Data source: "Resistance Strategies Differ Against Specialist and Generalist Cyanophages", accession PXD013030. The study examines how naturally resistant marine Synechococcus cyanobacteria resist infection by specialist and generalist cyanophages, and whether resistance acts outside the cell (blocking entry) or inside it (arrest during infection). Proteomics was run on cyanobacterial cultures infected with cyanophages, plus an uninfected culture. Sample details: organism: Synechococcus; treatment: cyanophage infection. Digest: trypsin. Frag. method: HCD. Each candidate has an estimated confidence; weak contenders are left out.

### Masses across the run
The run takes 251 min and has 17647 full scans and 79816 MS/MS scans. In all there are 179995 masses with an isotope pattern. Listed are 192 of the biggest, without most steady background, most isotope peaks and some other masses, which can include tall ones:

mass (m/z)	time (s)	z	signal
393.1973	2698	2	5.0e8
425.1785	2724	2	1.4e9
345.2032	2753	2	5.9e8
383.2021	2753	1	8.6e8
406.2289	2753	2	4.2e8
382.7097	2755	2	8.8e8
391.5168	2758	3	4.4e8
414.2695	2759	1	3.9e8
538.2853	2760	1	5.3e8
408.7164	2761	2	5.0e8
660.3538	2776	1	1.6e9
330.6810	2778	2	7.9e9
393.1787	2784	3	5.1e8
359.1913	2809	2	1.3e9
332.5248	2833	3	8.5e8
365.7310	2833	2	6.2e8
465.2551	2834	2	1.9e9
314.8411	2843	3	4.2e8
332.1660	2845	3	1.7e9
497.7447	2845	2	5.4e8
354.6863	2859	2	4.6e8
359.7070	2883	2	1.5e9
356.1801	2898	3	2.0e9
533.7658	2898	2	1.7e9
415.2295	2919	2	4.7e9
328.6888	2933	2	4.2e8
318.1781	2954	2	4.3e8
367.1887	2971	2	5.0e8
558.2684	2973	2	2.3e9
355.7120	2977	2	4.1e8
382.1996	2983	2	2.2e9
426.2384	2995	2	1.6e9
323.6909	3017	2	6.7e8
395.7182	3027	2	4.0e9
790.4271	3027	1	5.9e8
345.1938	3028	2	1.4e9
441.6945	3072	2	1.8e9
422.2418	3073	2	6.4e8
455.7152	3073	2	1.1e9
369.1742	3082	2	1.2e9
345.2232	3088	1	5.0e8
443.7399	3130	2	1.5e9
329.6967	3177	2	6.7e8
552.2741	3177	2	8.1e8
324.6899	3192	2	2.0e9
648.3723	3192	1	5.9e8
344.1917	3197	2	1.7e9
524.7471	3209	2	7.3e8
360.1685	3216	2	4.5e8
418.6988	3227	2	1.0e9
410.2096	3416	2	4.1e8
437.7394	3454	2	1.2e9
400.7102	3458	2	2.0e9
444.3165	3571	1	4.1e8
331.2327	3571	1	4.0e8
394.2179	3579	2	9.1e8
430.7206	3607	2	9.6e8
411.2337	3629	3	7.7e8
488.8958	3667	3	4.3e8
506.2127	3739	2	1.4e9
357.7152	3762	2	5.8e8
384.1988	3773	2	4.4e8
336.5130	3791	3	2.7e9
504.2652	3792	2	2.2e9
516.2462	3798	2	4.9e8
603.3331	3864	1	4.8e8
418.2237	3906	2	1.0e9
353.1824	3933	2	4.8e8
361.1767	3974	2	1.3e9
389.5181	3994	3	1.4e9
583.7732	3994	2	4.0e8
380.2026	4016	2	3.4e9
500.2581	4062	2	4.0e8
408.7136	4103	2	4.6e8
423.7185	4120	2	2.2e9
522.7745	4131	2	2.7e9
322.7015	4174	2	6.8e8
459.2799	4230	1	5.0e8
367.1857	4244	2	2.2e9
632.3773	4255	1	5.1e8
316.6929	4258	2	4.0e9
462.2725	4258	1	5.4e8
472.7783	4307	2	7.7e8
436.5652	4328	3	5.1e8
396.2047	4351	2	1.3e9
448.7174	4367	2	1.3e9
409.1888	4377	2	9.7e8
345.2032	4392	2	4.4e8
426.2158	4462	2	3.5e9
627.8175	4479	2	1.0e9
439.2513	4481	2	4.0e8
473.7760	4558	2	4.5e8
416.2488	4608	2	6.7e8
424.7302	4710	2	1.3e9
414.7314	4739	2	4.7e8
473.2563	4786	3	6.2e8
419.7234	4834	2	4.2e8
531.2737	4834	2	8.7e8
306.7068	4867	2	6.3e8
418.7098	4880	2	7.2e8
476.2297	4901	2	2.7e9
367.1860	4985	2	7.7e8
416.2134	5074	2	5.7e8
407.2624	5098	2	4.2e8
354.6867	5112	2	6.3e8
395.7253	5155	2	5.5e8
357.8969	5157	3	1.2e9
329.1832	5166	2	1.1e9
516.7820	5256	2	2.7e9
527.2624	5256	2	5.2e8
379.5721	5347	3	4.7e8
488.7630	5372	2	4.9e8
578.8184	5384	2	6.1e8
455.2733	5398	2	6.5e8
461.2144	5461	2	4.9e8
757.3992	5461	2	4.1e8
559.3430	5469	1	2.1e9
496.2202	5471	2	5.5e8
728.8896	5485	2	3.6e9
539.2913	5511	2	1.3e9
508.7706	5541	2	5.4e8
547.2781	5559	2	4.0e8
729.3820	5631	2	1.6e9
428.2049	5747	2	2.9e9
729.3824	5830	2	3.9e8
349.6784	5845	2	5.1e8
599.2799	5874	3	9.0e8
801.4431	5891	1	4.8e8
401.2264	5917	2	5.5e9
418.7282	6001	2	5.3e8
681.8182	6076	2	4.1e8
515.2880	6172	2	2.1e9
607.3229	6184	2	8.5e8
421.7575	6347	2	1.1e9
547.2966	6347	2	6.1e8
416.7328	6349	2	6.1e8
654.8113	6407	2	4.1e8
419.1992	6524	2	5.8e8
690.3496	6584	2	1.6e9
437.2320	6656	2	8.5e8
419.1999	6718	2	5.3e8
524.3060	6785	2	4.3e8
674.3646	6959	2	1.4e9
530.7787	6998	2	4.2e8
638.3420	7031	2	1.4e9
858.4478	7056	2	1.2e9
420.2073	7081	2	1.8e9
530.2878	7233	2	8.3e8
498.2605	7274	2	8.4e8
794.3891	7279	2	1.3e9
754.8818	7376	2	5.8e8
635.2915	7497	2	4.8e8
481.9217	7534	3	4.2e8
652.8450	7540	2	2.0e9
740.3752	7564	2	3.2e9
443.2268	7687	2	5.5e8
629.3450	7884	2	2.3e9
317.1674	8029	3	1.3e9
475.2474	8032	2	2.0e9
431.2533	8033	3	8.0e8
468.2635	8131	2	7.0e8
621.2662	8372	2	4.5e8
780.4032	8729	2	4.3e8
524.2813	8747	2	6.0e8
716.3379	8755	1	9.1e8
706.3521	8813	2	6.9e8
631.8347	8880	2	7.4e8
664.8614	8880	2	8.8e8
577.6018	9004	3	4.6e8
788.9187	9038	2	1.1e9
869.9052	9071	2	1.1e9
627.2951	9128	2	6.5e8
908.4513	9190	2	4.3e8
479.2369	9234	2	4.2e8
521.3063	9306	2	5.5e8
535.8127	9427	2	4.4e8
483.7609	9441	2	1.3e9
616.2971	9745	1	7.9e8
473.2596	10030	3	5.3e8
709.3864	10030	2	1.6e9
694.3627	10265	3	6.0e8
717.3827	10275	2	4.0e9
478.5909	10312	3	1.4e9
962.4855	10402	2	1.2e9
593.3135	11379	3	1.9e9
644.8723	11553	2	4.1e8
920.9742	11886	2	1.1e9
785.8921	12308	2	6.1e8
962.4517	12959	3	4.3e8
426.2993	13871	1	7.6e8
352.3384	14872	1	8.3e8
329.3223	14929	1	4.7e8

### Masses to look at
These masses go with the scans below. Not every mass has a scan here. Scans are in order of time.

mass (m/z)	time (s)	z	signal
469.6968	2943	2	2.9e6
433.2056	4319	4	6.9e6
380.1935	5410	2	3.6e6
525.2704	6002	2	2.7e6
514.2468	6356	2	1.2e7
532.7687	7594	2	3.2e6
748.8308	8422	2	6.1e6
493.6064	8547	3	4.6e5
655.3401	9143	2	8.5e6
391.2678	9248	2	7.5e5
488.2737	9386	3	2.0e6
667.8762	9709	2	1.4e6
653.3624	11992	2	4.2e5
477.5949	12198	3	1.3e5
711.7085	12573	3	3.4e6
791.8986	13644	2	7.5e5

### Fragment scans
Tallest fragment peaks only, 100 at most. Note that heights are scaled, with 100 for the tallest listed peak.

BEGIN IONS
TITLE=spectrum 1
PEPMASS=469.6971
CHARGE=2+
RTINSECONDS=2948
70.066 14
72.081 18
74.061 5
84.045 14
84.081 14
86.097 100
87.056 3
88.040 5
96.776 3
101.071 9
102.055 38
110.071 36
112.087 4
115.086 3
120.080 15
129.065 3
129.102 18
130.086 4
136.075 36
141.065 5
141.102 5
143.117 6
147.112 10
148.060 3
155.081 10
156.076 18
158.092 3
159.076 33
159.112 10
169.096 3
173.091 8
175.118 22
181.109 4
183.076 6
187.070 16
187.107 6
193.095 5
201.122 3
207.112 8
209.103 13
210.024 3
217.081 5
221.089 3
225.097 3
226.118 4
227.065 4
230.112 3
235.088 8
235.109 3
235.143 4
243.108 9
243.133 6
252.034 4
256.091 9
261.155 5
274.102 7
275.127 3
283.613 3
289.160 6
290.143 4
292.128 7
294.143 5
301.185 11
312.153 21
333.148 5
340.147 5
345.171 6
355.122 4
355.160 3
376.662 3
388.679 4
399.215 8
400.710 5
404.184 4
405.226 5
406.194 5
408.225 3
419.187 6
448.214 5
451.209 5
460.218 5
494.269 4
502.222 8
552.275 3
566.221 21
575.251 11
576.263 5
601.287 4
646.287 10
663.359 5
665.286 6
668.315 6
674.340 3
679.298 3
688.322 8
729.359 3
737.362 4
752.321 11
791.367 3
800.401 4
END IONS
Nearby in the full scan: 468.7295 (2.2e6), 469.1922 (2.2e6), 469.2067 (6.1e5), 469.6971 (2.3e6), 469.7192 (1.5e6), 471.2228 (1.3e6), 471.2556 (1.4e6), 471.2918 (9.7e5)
Best candidate: DASVM(ox)EDR
Confidence: confident
Next best: none
Fragment ions: 72.08 imm. V, 84.05 imm. E-H2O, 88.04 a1, 102.06 imm. E, 112.09 imm. R-NH3, 158.09 y1-NH3, 159.08 a2, 175.12 y1, 187.07 b2, 256.09 b3-H2O, 274.10 b3, 283.61 y4++, 290.14 y2, 333.15 y5++, 355.16 b4-H2O, 376.66 y6++, 419.19 y3, 502.22 y4-CH4SO, 566.22 y4, 601.29 y5-CH4SO, 665.29 y5, 688.32 y6-CH4SO, 752.32 y6

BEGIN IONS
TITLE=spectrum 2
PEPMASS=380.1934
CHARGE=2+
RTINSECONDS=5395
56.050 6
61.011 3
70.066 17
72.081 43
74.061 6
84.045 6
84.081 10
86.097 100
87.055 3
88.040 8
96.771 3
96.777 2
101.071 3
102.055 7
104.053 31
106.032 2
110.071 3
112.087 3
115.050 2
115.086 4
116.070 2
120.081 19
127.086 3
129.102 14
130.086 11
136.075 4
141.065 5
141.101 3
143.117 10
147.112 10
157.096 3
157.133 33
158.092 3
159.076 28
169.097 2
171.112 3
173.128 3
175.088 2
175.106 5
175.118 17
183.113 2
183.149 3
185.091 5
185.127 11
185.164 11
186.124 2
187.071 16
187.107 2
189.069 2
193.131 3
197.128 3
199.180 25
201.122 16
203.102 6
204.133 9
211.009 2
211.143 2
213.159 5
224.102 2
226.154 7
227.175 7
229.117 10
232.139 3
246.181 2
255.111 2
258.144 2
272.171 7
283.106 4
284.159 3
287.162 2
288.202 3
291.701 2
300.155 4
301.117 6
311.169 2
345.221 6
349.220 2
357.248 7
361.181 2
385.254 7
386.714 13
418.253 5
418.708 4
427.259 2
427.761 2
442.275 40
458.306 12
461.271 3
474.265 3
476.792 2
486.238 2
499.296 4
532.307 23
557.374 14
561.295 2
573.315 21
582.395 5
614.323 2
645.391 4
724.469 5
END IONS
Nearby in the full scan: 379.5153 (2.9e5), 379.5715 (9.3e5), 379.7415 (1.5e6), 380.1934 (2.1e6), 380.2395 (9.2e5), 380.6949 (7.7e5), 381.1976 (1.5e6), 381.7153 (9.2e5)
Best candidate: DAMGPLR
Confidence: fairly confident
Next best: none
Fragment ions: 70.07 imm. P, 86.10 imm. L/I, 88.04 a1, 104.05 imm. M, 112.09 imm. R-NH3, 158.09 y1-NH3, 159.08 a2, 175.12 y1, 187.07 b2, 287.16 y5++, 288.20 y2, 385.25 y3, 442.28 y4, 573.32 y5

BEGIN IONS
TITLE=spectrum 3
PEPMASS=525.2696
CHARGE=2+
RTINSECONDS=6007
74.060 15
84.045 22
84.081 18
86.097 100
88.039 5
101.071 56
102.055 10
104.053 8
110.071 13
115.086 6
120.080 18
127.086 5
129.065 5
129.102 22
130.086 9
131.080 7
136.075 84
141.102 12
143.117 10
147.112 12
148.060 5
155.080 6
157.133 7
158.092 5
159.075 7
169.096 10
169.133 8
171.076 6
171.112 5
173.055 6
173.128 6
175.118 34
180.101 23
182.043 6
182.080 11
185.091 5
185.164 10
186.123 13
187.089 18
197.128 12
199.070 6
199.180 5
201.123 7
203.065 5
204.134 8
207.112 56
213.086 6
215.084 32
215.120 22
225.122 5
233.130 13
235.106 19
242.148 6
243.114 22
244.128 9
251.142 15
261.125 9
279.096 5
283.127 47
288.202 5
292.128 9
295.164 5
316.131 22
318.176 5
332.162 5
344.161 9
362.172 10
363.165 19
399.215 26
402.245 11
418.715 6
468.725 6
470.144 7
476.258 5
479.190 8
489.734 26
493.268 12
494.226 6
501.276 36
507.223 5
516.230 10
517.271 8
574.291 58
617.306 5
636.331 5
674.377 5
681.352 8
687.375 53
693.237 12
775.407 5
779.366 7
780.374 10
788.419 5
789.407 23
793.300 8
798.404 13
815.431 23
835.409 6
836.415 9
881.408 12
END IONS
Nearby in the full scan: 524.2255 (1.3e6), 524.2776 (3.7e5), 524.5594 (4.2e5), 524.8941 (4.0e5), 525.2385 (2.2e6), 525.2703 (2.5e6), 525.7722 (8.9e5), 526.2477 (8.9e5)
Best candidate: AYQLGDQVR
Confidence: confident
Next best: none
Fragment ions: 84.05 imm. Q-NH3, 86.10 imm. L/I, 88.04 imm. D, 101.07 imm. Q, 136.08 imm. Y, 158.09 y1-NH3, 175.12 y1, 207.11 a2, 235.11 b2, 363.17 b3, 399.22 y7-H2O++, 402.25 y3, 517.27 y4, 574.29 y5, 687.38 y6, 798.40 y7-NH3, 815.43 y7

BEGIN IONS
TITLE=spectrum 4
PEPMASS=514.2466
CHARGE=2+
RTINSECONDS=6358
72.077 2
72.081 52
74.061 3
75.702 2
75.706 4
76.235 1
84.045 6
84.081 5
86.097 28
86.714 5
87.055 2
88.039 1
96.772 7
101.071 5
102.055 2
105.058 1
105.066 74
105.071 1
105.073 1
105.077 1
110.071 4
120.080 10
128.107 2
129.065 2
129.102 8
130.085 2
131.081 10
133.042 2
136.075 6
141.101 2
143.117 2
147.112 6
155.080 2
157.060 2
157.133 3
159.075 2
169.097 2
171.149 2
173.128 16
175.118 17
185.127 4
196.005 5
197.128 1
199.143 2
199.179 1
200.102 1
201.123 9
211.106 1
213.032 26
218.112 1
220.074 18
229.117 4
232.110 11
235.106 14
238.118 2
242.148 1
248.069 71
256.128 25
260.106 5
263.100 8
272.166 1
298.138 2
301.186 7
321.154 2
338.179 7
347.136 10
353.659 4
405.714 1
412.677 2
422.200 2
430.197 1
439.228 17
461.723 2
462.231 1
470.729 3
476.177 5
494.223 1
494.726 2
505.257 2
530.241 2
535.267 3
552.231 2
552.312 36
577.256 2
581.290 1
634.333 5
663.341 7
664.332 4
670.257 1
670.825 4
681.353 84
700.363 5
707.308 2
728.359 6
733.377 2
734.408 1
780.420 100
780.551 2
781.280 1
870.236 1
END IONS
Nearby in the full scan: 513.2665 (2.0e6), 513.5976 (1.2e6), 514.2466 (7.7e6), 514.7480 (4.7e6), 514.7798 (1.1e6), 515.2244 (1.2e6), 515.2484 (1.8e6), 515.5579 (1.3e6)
Best candidate: SC(cam)VELTYR
Confidence: confident
Next best: none
Fragment ions: 72.08 imm. V, 74.06 imm. T, 84.05 imm. E-H2O, 86.10 imm. L/I, 102.06 imm. E, 133.04 imm. C(cam), 136.08 imm. Y, 175.12 y1, 201.12 internal VE-CO, 211.11 internal VE-H2O, 220.07 a2, 229.12 internal VE, 232.11 internal C(cam)V-CO, 248.07 b2, 260.11 internal C(cam)V, 321.15 y2-NH3, 338.18 y2, 347.14 b3, 422.20 y3-NH3, 439.23 y3, 461.72 y7-H2O++, 470.73 y7++, 476.18 b4, 552.31 y4, 663.34 y5-H2O, 664.33 y5-NH3, 681.35 y5, 780.42 y6

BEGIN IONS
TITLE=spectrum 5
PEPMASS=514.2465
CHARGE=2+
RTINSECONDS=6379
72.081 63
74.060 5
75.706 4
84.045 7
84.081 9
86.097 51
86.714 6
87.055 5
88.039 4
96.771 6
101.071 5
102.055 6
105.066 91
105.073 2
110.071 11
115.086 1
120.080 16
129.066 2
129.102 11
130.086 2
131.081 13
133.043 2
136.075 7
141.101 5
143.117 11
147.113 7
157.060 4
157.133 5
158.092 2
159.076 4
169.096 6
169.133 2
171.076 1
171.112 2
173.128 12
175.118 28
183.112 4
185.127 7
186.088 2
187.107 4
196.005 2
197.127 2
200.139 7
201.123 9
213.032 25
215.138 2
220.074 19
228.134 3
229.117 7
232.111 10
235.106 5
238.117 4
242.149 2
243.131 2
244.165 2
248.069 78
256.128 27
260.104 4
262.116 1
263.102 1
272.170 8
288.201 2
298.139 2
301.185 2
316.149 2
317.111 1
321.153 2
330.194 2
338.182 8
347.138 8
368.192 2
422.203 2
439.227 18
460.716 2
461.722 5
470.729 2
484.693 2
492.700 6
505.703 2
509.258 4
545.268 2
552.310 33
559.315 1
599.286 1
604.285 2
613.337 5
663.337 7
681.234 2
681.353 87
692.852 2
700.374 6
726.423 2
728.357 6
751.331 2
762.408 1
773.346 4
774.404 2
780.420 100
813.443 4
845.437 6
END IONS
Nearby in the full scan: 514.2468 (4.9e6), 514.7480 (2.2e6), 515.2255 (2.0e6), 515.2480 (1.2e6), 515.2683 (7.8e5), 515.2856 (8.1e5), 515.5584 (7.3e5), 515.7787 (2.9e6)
Same precursor as scan 4 and at about the same time. Shared peaks include scan 4's b3, y1, y2, y3, y4, y5, y6 and y7++.
Best candidate: SC(cam)VELTYR
Confidence: confident
Next best: none
Fragment ions: 72.08 imm. V, 74.06 imm. T, 84.05 imm. E-H2O, 86.10 imm. L/I, 102.06 imm. E, 133.04 imm. C(cam), 136.08 imm. Y, 158.09 y1-NH3, 175.12 y1, 197.13 internal LT-H2O, 201.12 internal VE-CO, 215.14 internal LT, 220.07 a2, 229.12 internal VE, 232.11 internal C(cam)V-CO, 243.13 internal EL, 248.07 b2, 260.10 internal C(cam)V, 321.15 y2-NH3, 338.18 y2, 347.14 b3, 422.20 y3-NH3, 439.23 y3, 461.72 y7-H2O++, 470.73 y7++, 552.31 y4, 663.34 y5-H2O, 681.35 y5, 762.41 y6-H2O, 780.42 y6

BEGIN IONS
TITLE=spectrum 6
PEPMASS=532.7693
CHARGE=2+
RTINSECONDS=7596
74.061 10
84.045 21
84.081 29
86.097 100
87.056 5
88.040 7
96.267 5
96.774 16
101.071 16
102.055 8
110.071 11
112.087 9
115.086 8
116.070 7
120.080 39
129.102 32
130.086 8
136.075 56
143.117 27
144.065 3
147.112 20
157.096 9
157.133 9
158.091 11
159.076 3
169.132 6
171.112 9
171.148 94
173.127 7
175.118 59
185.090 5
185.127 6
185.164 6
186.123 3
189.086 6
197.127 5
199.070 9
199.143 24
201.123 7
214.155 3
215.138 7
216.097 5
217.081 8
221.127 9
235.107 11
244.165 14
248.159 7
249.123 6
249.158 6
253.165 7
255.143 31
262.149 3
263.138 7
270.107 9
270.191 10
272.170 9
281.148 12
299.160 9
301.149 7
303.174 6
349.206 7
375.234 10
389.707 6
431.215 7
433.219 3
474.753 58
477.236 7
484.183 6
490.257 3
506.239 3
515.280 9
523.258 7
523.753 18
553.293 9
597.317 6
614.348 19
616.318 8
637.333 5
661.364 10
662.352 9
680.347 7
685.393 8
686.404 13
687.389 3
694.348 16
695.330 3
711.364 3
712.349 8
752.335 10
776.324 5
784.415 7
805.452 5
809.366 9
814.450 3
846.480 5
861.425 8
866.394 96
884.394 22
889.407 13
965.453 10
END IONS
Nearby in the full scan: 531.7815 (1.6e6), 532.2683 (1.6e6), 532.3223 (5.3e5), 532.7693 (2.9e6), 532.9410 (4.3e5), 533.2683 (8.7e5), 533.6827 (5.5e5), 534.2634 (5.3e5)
Best candidate: VVGN(deam)GFDLSR
Confidence: confident
Next best: none
Fragment ions: 86.10 imm. L/I, 88.04 imm. D, 112.09 imm. R-NH3, 120.08 imm. F, 158.09 y1-NH3, 171.15 a2, 175.12 y1, 199.14 b2, 262.15 y2, 375.23 y3, 490.26 y4, 637.33 y5, 694.35 y6, 809.37 y7, 866.39 y8, 965.45 y9

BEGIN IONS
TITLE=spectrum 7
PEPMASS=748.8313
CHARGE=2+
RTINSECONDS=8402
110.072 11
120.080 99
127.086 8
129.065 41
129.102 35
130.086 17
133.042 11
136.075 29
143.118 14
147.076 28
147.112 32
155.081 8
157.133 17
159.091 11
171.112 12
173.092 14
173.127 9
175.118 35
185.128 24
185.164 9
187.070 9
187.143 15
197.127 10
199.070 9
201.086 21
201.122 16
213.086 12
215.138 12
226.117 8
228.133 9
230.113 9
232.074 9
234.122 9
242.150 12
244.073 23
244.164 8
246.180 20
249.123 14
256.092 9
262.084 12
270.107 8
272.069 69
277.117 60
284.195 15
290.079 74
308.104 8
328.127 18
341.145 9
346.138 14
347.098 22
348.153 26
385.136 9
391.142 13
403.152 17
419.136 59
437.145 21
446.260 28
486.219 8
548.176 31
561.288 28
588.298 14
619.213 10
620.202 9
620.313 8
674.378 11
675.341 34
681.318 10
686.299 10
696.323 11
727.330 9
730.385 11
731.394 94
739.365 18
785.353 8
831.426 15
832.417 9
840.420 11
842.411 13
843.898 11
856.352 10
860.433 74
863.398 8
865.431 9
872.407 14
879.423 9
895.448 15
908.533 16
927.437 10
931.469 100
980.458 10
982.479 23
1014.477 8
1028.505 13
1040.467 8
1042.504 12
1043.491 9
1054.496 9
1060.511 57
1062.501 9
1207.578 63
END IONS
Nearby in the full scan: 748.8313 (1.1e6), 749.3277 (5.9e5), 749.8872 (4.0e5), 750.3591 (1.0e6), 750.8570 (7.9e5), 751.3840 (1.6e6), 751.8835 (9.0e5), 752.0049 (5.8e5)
Best candidate: EC(cam)FEAEGLDAEVK
Confidence: confident
Next best: none
Fragment ions: 120.08 imm. F, 129.10 y1-H2O, 130.09 y1-NH3, 133.04 imm. C(cam), 143.12 internal GL-CO, 147.11 y1, 171.11 internal GL, 173.09 internal EA-CO, 187.07 internal EG, 201.09 internal EA, 246.18 y2, 249.12 internal FE-CO, 262.08 a2, 272.07 b2-H2O, 277.12 internal FE, 290.08 b2, 308.10 internal C(cam)F, 348.15 internal FEA, 419.14 b3-H2O, 437.15 b3, 446.26 y4, 548.18 b4-H2O, 561.29 y5, 619.21 b5-H2O, 731.39 y7, 860.43 y8, 931.47 y9, 1042.50 y10-H2O, 1043.49 y10-NH3, 1060.51 y10, 1207.58 y11

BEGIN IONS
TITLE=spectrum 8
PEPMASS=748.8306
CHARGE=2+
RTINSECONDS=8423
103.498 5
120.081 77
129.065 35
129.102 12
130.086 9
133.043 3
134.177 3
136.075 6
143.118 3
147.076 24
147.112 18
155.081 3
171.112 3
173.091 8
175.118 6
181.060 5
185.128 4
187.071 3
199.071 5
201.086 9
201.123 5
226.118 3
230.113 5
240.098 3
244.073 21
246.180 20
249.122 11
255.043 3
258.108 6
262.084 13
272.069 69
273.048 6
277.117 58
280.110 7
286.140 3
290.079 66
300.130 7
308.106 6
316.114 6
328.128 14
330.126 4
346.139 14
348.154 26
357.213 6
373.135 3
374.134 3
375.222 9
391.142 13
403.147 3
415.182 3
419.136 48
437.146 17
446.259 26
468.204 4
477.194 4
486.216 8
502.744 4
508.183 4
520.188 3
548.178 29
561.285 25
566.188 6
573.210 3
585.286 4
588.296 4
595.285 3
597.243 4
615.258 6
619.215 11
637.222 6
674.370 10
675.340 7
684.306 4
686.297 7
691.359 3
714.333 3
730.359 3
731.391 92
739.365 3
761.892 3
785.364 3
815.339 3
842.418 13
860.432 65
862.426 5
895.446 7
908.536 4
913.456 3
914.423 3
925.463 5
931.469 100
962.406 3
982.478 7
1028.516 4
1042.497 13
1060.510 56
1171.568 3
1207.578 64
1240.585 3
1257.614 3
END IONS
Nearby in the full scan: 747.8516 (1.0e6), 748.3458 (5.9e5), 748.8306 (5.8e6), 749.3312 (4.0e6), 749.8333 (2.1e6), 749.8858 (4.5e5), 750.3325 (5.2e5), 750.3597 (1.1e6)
Same precursor as scan 7 and at about the same time. Recurring here: that scan's y2, y4, y5, y7, y8, y9, y10 and y11.
Best candidate: EC(cam)FEAEGLDAEVK
Confidence: confident
Next best: none
Fragment ions: 120.08 imm. F, 129.10 y1-H2O, 130.09 y1-NH3, 133.04 imm. C(cam), 143.12 internal GL-CO, 147.11 y1, 171.11 internal GL, 173.09 internal EA-CO, 187.07 internal EG, 201.09 internal EA, 240.10 internal AEG-H2O, 246.18 y2, 249.12 internal FE-CO, 258.11 internal AEG, 262.08 a2, 272.07 b2-H2O, 277.12 internal FE, 280.11 internal C(cam)F-CO, 286.14 internal GLD, 290.08 b2, 308.11 internal C(cam)F, 316.11 internal DAE, 330.13 internal EAE, 348.15 internal FEA, 357.21 y3-H2O, 375.22 y3, 415.18 internal EGLD, 419.14 b3-H2O, 437.15 b3, 446.26 y4, 477.19 internal FEAE, 508.18 internal C(cam)FEA, 548.18 b4-H2O, 561.29 y5, 566.19 b4, 595.29 y11-H2O++, 619.22 b5-H2O, 637.22 b5, 674.37 y6, 684.31 y12++, 731.39 y7, 842.42 y8-H2O, 860.43 y8, 913.46 y9-H2O, 931.47 y9, 1042.50 y10-H2O, 1060.51 y10, 1207.58 y11

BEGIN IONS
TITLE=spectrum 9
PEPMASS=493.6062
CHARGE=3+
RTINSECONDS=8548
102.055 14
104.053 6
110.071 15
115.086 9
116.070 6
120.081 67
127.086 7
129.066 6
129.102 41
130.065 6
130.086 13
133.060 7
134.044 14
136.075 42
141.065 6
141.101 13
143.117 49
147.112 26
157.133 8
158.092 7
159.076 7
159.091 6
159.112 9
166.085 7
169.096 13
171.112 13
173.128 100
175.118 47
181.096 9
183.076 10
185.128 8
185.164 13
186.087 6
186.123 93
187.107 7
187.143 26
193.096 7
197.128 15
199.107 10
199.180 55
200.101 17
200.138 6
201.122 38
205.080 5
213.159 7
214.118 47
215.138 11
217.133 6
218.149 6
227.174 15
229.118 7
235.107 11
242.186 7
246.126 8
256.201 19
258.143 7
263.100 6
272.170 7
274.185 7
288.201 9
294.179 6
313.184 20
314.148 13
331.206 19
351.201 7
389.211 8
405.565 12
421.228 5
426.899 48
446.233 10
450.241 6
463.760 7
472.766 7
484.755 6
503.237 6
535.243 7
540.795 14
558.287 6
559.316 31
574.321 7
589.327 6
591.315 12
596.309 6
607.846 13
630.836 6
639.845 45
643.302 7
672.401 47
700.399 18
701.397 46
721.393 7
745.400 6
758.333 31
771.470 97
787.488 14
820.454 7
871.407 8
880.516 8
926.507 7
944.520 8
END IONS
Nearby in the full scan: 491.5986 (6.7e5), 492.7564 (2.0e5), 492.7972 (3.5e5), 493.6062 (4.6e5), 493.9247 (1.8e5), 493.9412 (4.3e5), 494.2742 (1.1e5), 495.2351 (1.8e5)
Best candidate: SIPTLM(ox)VFK(cam)GGQK
Confidence: leaning
Next best: none
Fragment ions: 104.05 imm. M, 120.08 imm. F, 129.10 y1-H2O, 130.09 y1-NH3, 147.11 y1, 173.13 a2, 201.12 b2, 258.14 y2-NH3, 389.21 y4, 426.90 y11+++, 540.80 y9++, 558.29 internal PTLM(ox)V, 559.32 y10-CH4SO++, 574.32 y5, 591.32 y10++, 607.85 y11-CH4SO++, 630.84 y11-H2O++, 639.85 y11++, 721.39 y6, 820.45 y7

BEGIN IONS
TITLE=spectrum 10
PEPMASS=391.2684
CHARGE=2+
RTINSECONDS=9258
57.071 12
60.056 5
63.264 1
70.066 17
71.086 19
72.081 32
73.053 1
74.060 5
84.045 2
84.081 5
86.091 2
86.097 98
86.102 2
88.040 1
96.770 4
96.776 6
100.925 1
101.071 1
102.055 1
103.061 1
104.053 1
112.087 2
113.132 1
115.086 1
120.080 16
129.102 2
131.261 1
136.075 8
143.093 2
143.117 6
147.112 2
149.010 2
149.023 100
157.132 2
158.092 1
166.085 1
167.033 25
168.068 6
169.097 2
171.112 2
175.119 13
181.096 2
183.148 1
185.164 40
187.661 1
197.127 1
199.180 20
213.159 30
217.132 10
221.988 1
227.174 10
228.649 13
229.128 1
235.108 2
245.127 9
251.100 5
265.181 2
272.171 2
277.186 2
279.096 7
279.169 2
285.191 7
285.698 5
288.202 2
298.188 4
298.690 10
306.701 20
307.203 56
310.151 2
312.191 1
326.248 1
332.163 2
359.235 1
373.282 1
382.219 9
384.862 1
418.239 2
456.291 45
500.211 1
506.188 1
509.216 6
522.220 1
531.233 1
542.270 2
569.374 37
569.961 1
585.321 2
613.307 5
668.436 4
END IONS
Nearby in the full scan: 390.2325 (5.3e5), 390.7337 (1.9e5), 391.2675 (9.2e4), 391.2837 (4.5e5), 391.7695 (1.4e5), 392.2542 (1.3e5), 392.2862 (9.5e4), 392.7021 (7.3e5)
Best candidate: LVLPALR
Confidence: confident
Next best: none
Fragment ions: 70.07 imm. P, 72.08 imm. V, 86.10 imm. L/I, 112.09 imm. R-NH3, 158.09 y1-NH3, 169.10 internal PA, 175.12 y1, 185.16 a2, 213.16 b2, 228.65 y4++, 285.19 y5++, 288.20 y2, 359.24 y3, 456.29 y4, 569.37 y5, 668.44 y6

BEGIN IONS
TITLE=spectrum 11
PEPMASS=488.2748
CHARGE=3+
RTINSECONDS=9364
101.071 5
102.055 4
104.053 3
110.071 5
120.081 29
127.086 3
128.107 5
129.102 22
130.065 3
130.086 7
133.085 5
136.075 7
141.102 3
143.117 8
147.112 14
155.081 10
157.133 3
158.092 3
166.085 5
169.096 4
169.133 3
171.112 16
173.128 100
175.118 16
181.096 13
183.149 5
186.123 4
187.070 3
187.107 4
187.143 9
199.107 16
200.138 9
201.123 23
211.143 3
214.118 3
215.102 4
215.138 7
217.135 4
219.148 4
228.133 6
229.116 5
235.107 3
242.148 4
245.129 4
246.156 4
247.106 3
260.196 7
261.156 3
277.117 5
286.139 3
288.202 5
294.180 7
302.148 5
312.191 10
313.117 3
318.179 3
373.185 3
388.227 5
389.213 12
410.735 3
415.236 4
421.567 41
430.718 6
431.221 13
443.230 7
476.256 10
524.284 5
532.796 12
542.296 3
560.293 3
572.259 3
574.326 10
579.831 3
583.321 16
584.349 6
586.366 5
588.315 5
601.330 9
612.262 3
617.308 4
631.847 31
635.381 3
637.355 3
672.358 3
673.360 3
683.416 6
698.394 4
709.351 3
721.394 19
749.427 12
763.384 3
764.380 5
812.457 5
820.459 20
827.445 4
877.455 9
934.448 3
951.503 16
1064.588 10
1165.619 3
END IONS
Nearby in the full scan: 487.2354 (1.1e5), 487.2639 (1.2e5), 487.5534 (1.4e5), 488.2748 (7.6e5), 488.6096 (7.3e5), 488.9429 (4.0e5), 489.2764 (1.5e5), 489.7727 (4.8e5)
Best candidate: SIPTLMVFK(cam)GGQK
Confidence: leaning
Next best: none
Fragment ions: 101.07 imm. Q, 104.05 imm. M, 120.08 imm. F, 129.10 y1-H2O, 130.09 y1-NH3, 147.11 y1, 171.11 internal PT-CO, 173.13 a2, 181.10 internal PT-H2O, 183.15 internal IP-CO, 187.14 internal TL-CO, 199.11 internal PT, 201.12 b2, 211.14 internal IP, 215.14 internal TL, 217.14 internal LM-CO, 245.13 internal LM, 294.18 internal IPT-H2O, 312.19 internal IPT, 389.21 y4, 410.74 y7++, 421.57 y11+++, 443.23 internal PTLM, 476.26 y8++, 524.28 y9-NH3++, 532.80 y9++, 542.30 internal PTLMV, 574.33 y5, 583.32 y10++, 631.85 y11++, 721.39 y6, 820.46 y7, 951.50 y8, 1064.59 y9

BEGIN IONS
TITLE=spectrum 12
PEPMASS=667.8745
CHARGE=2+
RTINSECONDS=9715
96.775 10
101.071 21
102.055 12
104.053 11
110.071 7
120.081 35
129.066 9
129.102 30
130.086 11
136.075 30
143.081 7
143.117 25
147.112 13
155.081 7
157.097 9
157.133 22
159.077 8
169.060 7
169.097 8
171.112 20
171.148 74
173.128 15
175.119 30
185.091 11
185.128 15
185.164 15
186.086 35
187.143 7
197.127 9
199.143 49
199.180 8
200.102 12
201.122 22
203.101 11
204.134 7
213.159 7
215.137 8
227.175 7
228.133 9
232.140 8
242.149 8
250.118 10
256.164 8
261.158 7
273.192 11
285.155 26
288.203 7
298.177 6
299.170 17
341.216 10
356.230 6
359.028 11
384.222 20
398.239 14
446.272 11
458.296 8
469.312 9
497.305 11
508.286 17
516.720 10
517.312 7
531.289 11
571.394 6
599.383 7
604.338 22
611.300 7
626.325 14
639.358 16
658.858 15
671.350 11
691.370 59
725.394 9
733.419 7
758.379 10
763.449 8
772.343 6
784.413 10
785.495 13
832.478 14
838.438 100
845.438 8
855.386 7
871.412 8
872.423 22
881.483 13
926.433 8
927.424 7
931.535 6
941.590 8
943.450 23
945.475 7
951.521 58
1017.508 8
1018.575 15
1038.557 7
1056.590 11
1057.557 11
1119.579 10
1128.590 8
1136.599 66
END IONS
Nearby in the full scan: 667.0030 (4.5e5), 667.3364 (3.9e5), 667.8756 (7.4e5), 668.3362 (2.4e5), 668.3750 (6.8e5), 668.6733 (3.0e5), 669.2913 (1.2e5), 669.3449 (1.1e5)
Best candidate: VVGQLFSSAALSR
Confidence: confident
Next best: none
Fragment ions: 101.07 imm. Q, 120.08 imm. F, 171.15 a2, 175.12 y1, 199.14 b2, 256.16 b3, 285.16 internal VGQ, 299.17 internal GQL, 356.23 a4, 384.22 b4, 398.24 internal VGQL, 446.27 y4, 469.31 a5, 497.31 b5, 517.31 y5, 531.29 y10-H2O++, 604.34 y6, 691.37 y7, 838.44 y8, 951.52 y9, 1119.58 y11-NH3, 1136.60 y11

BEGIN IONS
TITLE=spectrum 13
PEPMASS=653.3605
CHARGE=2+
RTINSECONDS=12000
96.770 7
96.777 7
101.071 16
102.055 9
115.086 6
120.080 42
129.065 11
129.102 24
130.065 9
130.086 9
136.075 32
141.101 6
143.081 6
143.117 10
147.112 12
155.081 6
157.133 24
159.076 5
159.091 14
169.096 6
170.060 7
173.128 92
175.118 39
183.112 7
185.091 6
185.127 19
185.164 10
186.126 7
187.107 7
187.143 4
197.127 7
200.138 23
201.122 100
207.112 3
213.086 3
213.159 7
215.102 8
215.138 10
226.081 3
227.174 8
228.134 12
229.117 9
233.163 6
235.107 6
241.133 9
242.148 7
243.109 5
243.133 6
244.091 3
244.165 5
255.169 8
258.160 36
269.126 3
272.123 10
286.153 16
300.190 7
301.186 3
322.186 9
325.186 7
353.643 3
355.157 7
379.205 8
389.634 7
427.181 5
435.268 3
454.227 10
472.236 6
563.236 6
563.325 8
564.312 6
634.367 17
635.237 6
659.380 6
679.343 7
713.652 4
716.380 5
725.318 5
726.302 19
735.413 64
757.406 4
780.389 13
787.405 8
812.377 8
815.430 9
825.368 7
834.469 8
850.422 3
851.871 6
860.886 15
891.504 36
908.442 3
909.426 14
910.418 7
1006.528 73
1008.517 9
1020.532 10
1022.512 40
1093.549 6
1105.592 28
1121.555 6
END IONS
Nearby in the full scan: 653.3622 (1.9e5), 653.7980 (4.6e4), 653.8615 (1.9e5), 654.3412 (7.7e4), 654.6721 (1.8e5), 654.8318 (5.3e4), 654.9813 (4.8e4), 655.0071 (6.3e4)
Best candidate: SLVDGVTAQLFR
Confidence: confident
Next best: none
Fragment ions: 101.07 imm. Q, 120.08 imm. F, 173.13 a2, 175.12 y1, 183.11 b2-H2O, 185.16 internal LV-CO, 187.11 internal VD-CO, 201.12 b2, 213.16 internal LV, 215.10 internal VD, 242.15 internal QL, 272.12 internal VDG, 300.19 b3, 322.19 y2, 435.27 y3, 454.23 b5-H2O, 472.24 b5, 563.33 y4, 634.37 y5, 735.41 y6, 834.47 y7, 891.50 y8, 1006.53 y9, 1105.59 y10

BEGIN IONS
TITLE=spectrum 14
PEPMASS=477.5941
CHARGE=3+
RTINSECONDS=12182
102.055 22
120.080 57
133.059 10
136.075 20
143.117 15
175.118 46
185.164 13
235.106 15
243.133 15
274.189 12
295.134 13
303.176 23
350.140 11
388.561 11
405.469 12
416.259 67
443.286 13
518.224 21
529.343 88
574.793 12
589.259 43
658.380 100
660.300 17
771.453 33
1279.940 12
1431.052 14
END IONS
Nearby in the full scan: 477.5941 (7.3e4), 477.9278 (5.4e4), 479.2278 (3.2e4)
Best candidate: M(ox)ELQAALELLQR
Confidence: confident
Next best: none
Fragment ions: 102.06 imm. E, 175.12 y1, 243.13 internal EL, 303.18 y2, 416.26 y3, 518.22 b4, 529.34 y4, 589.26 b5, 658.38 y5, 660.30 b6

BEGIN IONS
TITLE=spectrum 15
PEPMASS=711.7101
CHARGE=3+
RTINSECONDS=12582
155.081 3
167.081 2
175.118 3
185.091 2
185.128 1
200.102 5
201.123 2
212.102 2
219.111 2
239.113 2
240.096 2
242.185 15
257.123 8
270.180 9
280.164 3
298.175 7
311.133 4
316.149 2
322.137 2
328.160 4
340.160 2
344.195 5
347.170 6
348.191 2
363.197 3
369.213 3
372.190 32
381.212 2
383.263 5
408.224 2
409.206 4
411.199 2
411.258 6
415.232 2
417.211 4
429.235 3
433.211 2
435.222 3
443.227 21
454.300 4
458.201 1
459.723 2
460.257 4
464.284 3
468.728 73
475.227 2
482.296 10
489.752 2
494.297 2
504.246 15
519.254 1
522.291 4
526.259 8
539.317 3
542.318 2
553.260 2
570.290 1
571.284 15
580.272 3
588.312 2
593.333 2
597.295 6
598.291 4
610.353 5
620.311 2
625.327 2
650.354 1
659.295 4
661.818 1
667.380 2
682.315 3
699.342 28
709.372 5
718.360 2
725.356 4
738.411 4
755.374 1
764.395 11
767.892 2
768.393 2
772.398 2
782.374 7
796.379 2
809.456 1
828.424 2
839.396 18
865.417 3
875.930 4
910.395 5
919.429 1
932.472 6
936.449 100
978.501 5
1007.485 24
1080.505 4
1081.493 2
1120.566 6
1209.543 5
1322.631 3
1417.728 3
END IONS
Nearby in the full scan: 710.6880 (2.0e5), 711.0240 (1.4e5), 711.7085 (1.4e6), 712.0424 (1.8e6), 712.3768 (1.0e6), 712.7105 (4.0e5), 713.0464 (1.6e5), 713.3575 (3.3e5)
Best candidate: (cam)-VLISEVLIEGIGGHPEEER
Confidence: doubtful
Next best: none
Fragment ions: 175.12 y1, 242.19 a2, 270.18 b2, 383.26 b3, 659.30 y5, 661.82 y12++, 718.36 y13++, 767.89 y14++, 768.39 y14++ isotope, 875.93 y16++, 910.40 y8, 932.47 y17++, 1080.51 y10, 1209.54 y11, 1322.63 y12

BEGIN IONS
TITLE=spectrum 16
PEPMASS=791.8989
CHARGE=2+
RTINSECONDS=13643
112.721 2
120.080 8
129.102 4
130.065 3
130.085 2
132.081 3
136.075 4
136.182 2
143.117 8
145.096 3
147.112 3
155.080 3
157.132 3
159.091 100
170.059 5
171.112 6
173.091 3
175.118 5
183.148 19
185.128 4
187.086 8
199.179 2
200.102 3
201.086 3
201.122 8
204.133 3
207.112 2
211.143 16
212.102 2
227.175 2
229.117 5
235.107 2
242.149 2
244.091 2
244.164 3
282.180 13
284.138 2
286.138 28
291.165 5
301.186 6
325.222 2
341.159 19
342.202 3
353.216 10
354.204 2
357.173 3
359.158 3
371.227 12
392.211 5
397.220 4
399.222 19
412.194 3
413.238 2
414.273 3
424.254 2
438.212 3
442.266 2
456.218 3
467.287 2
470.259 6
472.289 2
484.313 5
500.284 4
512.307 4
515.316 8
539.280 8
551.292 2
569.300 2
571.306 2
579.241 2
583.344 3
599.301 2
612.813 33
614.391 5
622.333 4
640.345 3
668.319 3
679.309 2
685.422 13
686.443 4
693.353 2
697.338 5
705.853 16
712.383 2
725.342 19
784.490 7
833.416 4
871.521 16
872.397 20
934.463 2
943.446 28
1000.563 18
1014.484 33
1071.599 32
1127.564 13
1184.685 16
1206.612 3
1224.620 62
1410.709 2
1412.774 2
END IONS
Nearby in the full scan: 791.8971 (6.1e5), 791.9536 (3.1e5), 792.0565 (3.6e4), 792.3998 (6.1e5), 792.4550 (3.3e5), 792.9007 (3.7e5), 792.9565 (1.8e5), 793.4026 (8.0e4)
Best candidate: ATWPLAAFGEFTSGK
Confidence: confident
Next best: none
Fragment ions: 120.08 imm. F, 129.10 y1-H2O, 130.09 y1-NH3, 145.10 a2, 147.11 y1, 155.08 b2-H2O, 157.13 internal LA-CO, 159.09 imm. W, 173.09 b2, 183.15 internal PL-CO, 185.13 internal LA, 204.13 y2, 211.14 internal PL, 282.18 internal PLA, 284.14 internal WP, 291.17 y3, 341.16 b3-H2O, 353.22 internal PLAA, 392.21 y4, 397.22 internal WPL, 438.21 b4-H2O, 456.22 b4, 500.28 internal PLAAF, 539.28 y5, 551.29 b5-H2O, 569.30 b5, 612.81 y12++, 622.33 b6-H2O, 640.35 b6, 668.32 y6, 697.34 y13-NH3++, 705.85 y13++, 725.34 y7, 943.45 y9, 1014.48 y10, 1127.56 y11, 1206.61 y12-H2O, 1224.62 y12, 1410.71 y13

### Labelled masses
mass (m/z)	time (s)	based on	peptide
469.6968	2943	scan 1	DASVM(ox)EDR
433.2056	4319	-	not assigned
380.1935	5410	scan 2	DAMGPLR
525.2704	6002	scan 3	AYQLGDQVR
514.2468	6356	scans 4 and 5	SC(cam)VELTYR
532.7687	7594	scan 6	VVGN(deam)GFDLSR
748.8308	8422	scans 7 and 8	EC(cam)FEAEGLDAEVK
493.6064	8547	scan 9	SIPTLM(ox)VFK(cam)GGQK (uncertain)
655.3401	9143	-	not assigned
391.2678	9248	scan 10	LVLPALR
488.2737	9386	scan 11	SIPTLMVFK(cam)GGQK (uncertain)
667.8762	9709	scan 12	VVGQLFSSAALSR
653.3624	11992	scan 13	SLVDGVTAQLFR
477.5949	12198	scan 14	M(ox)ELQAALELLQR
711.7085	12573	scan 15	(cam)-VLISEVLIEGIGGHPEEER (only a guess)
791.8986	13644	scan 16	ATWPLAAFGEFTSGK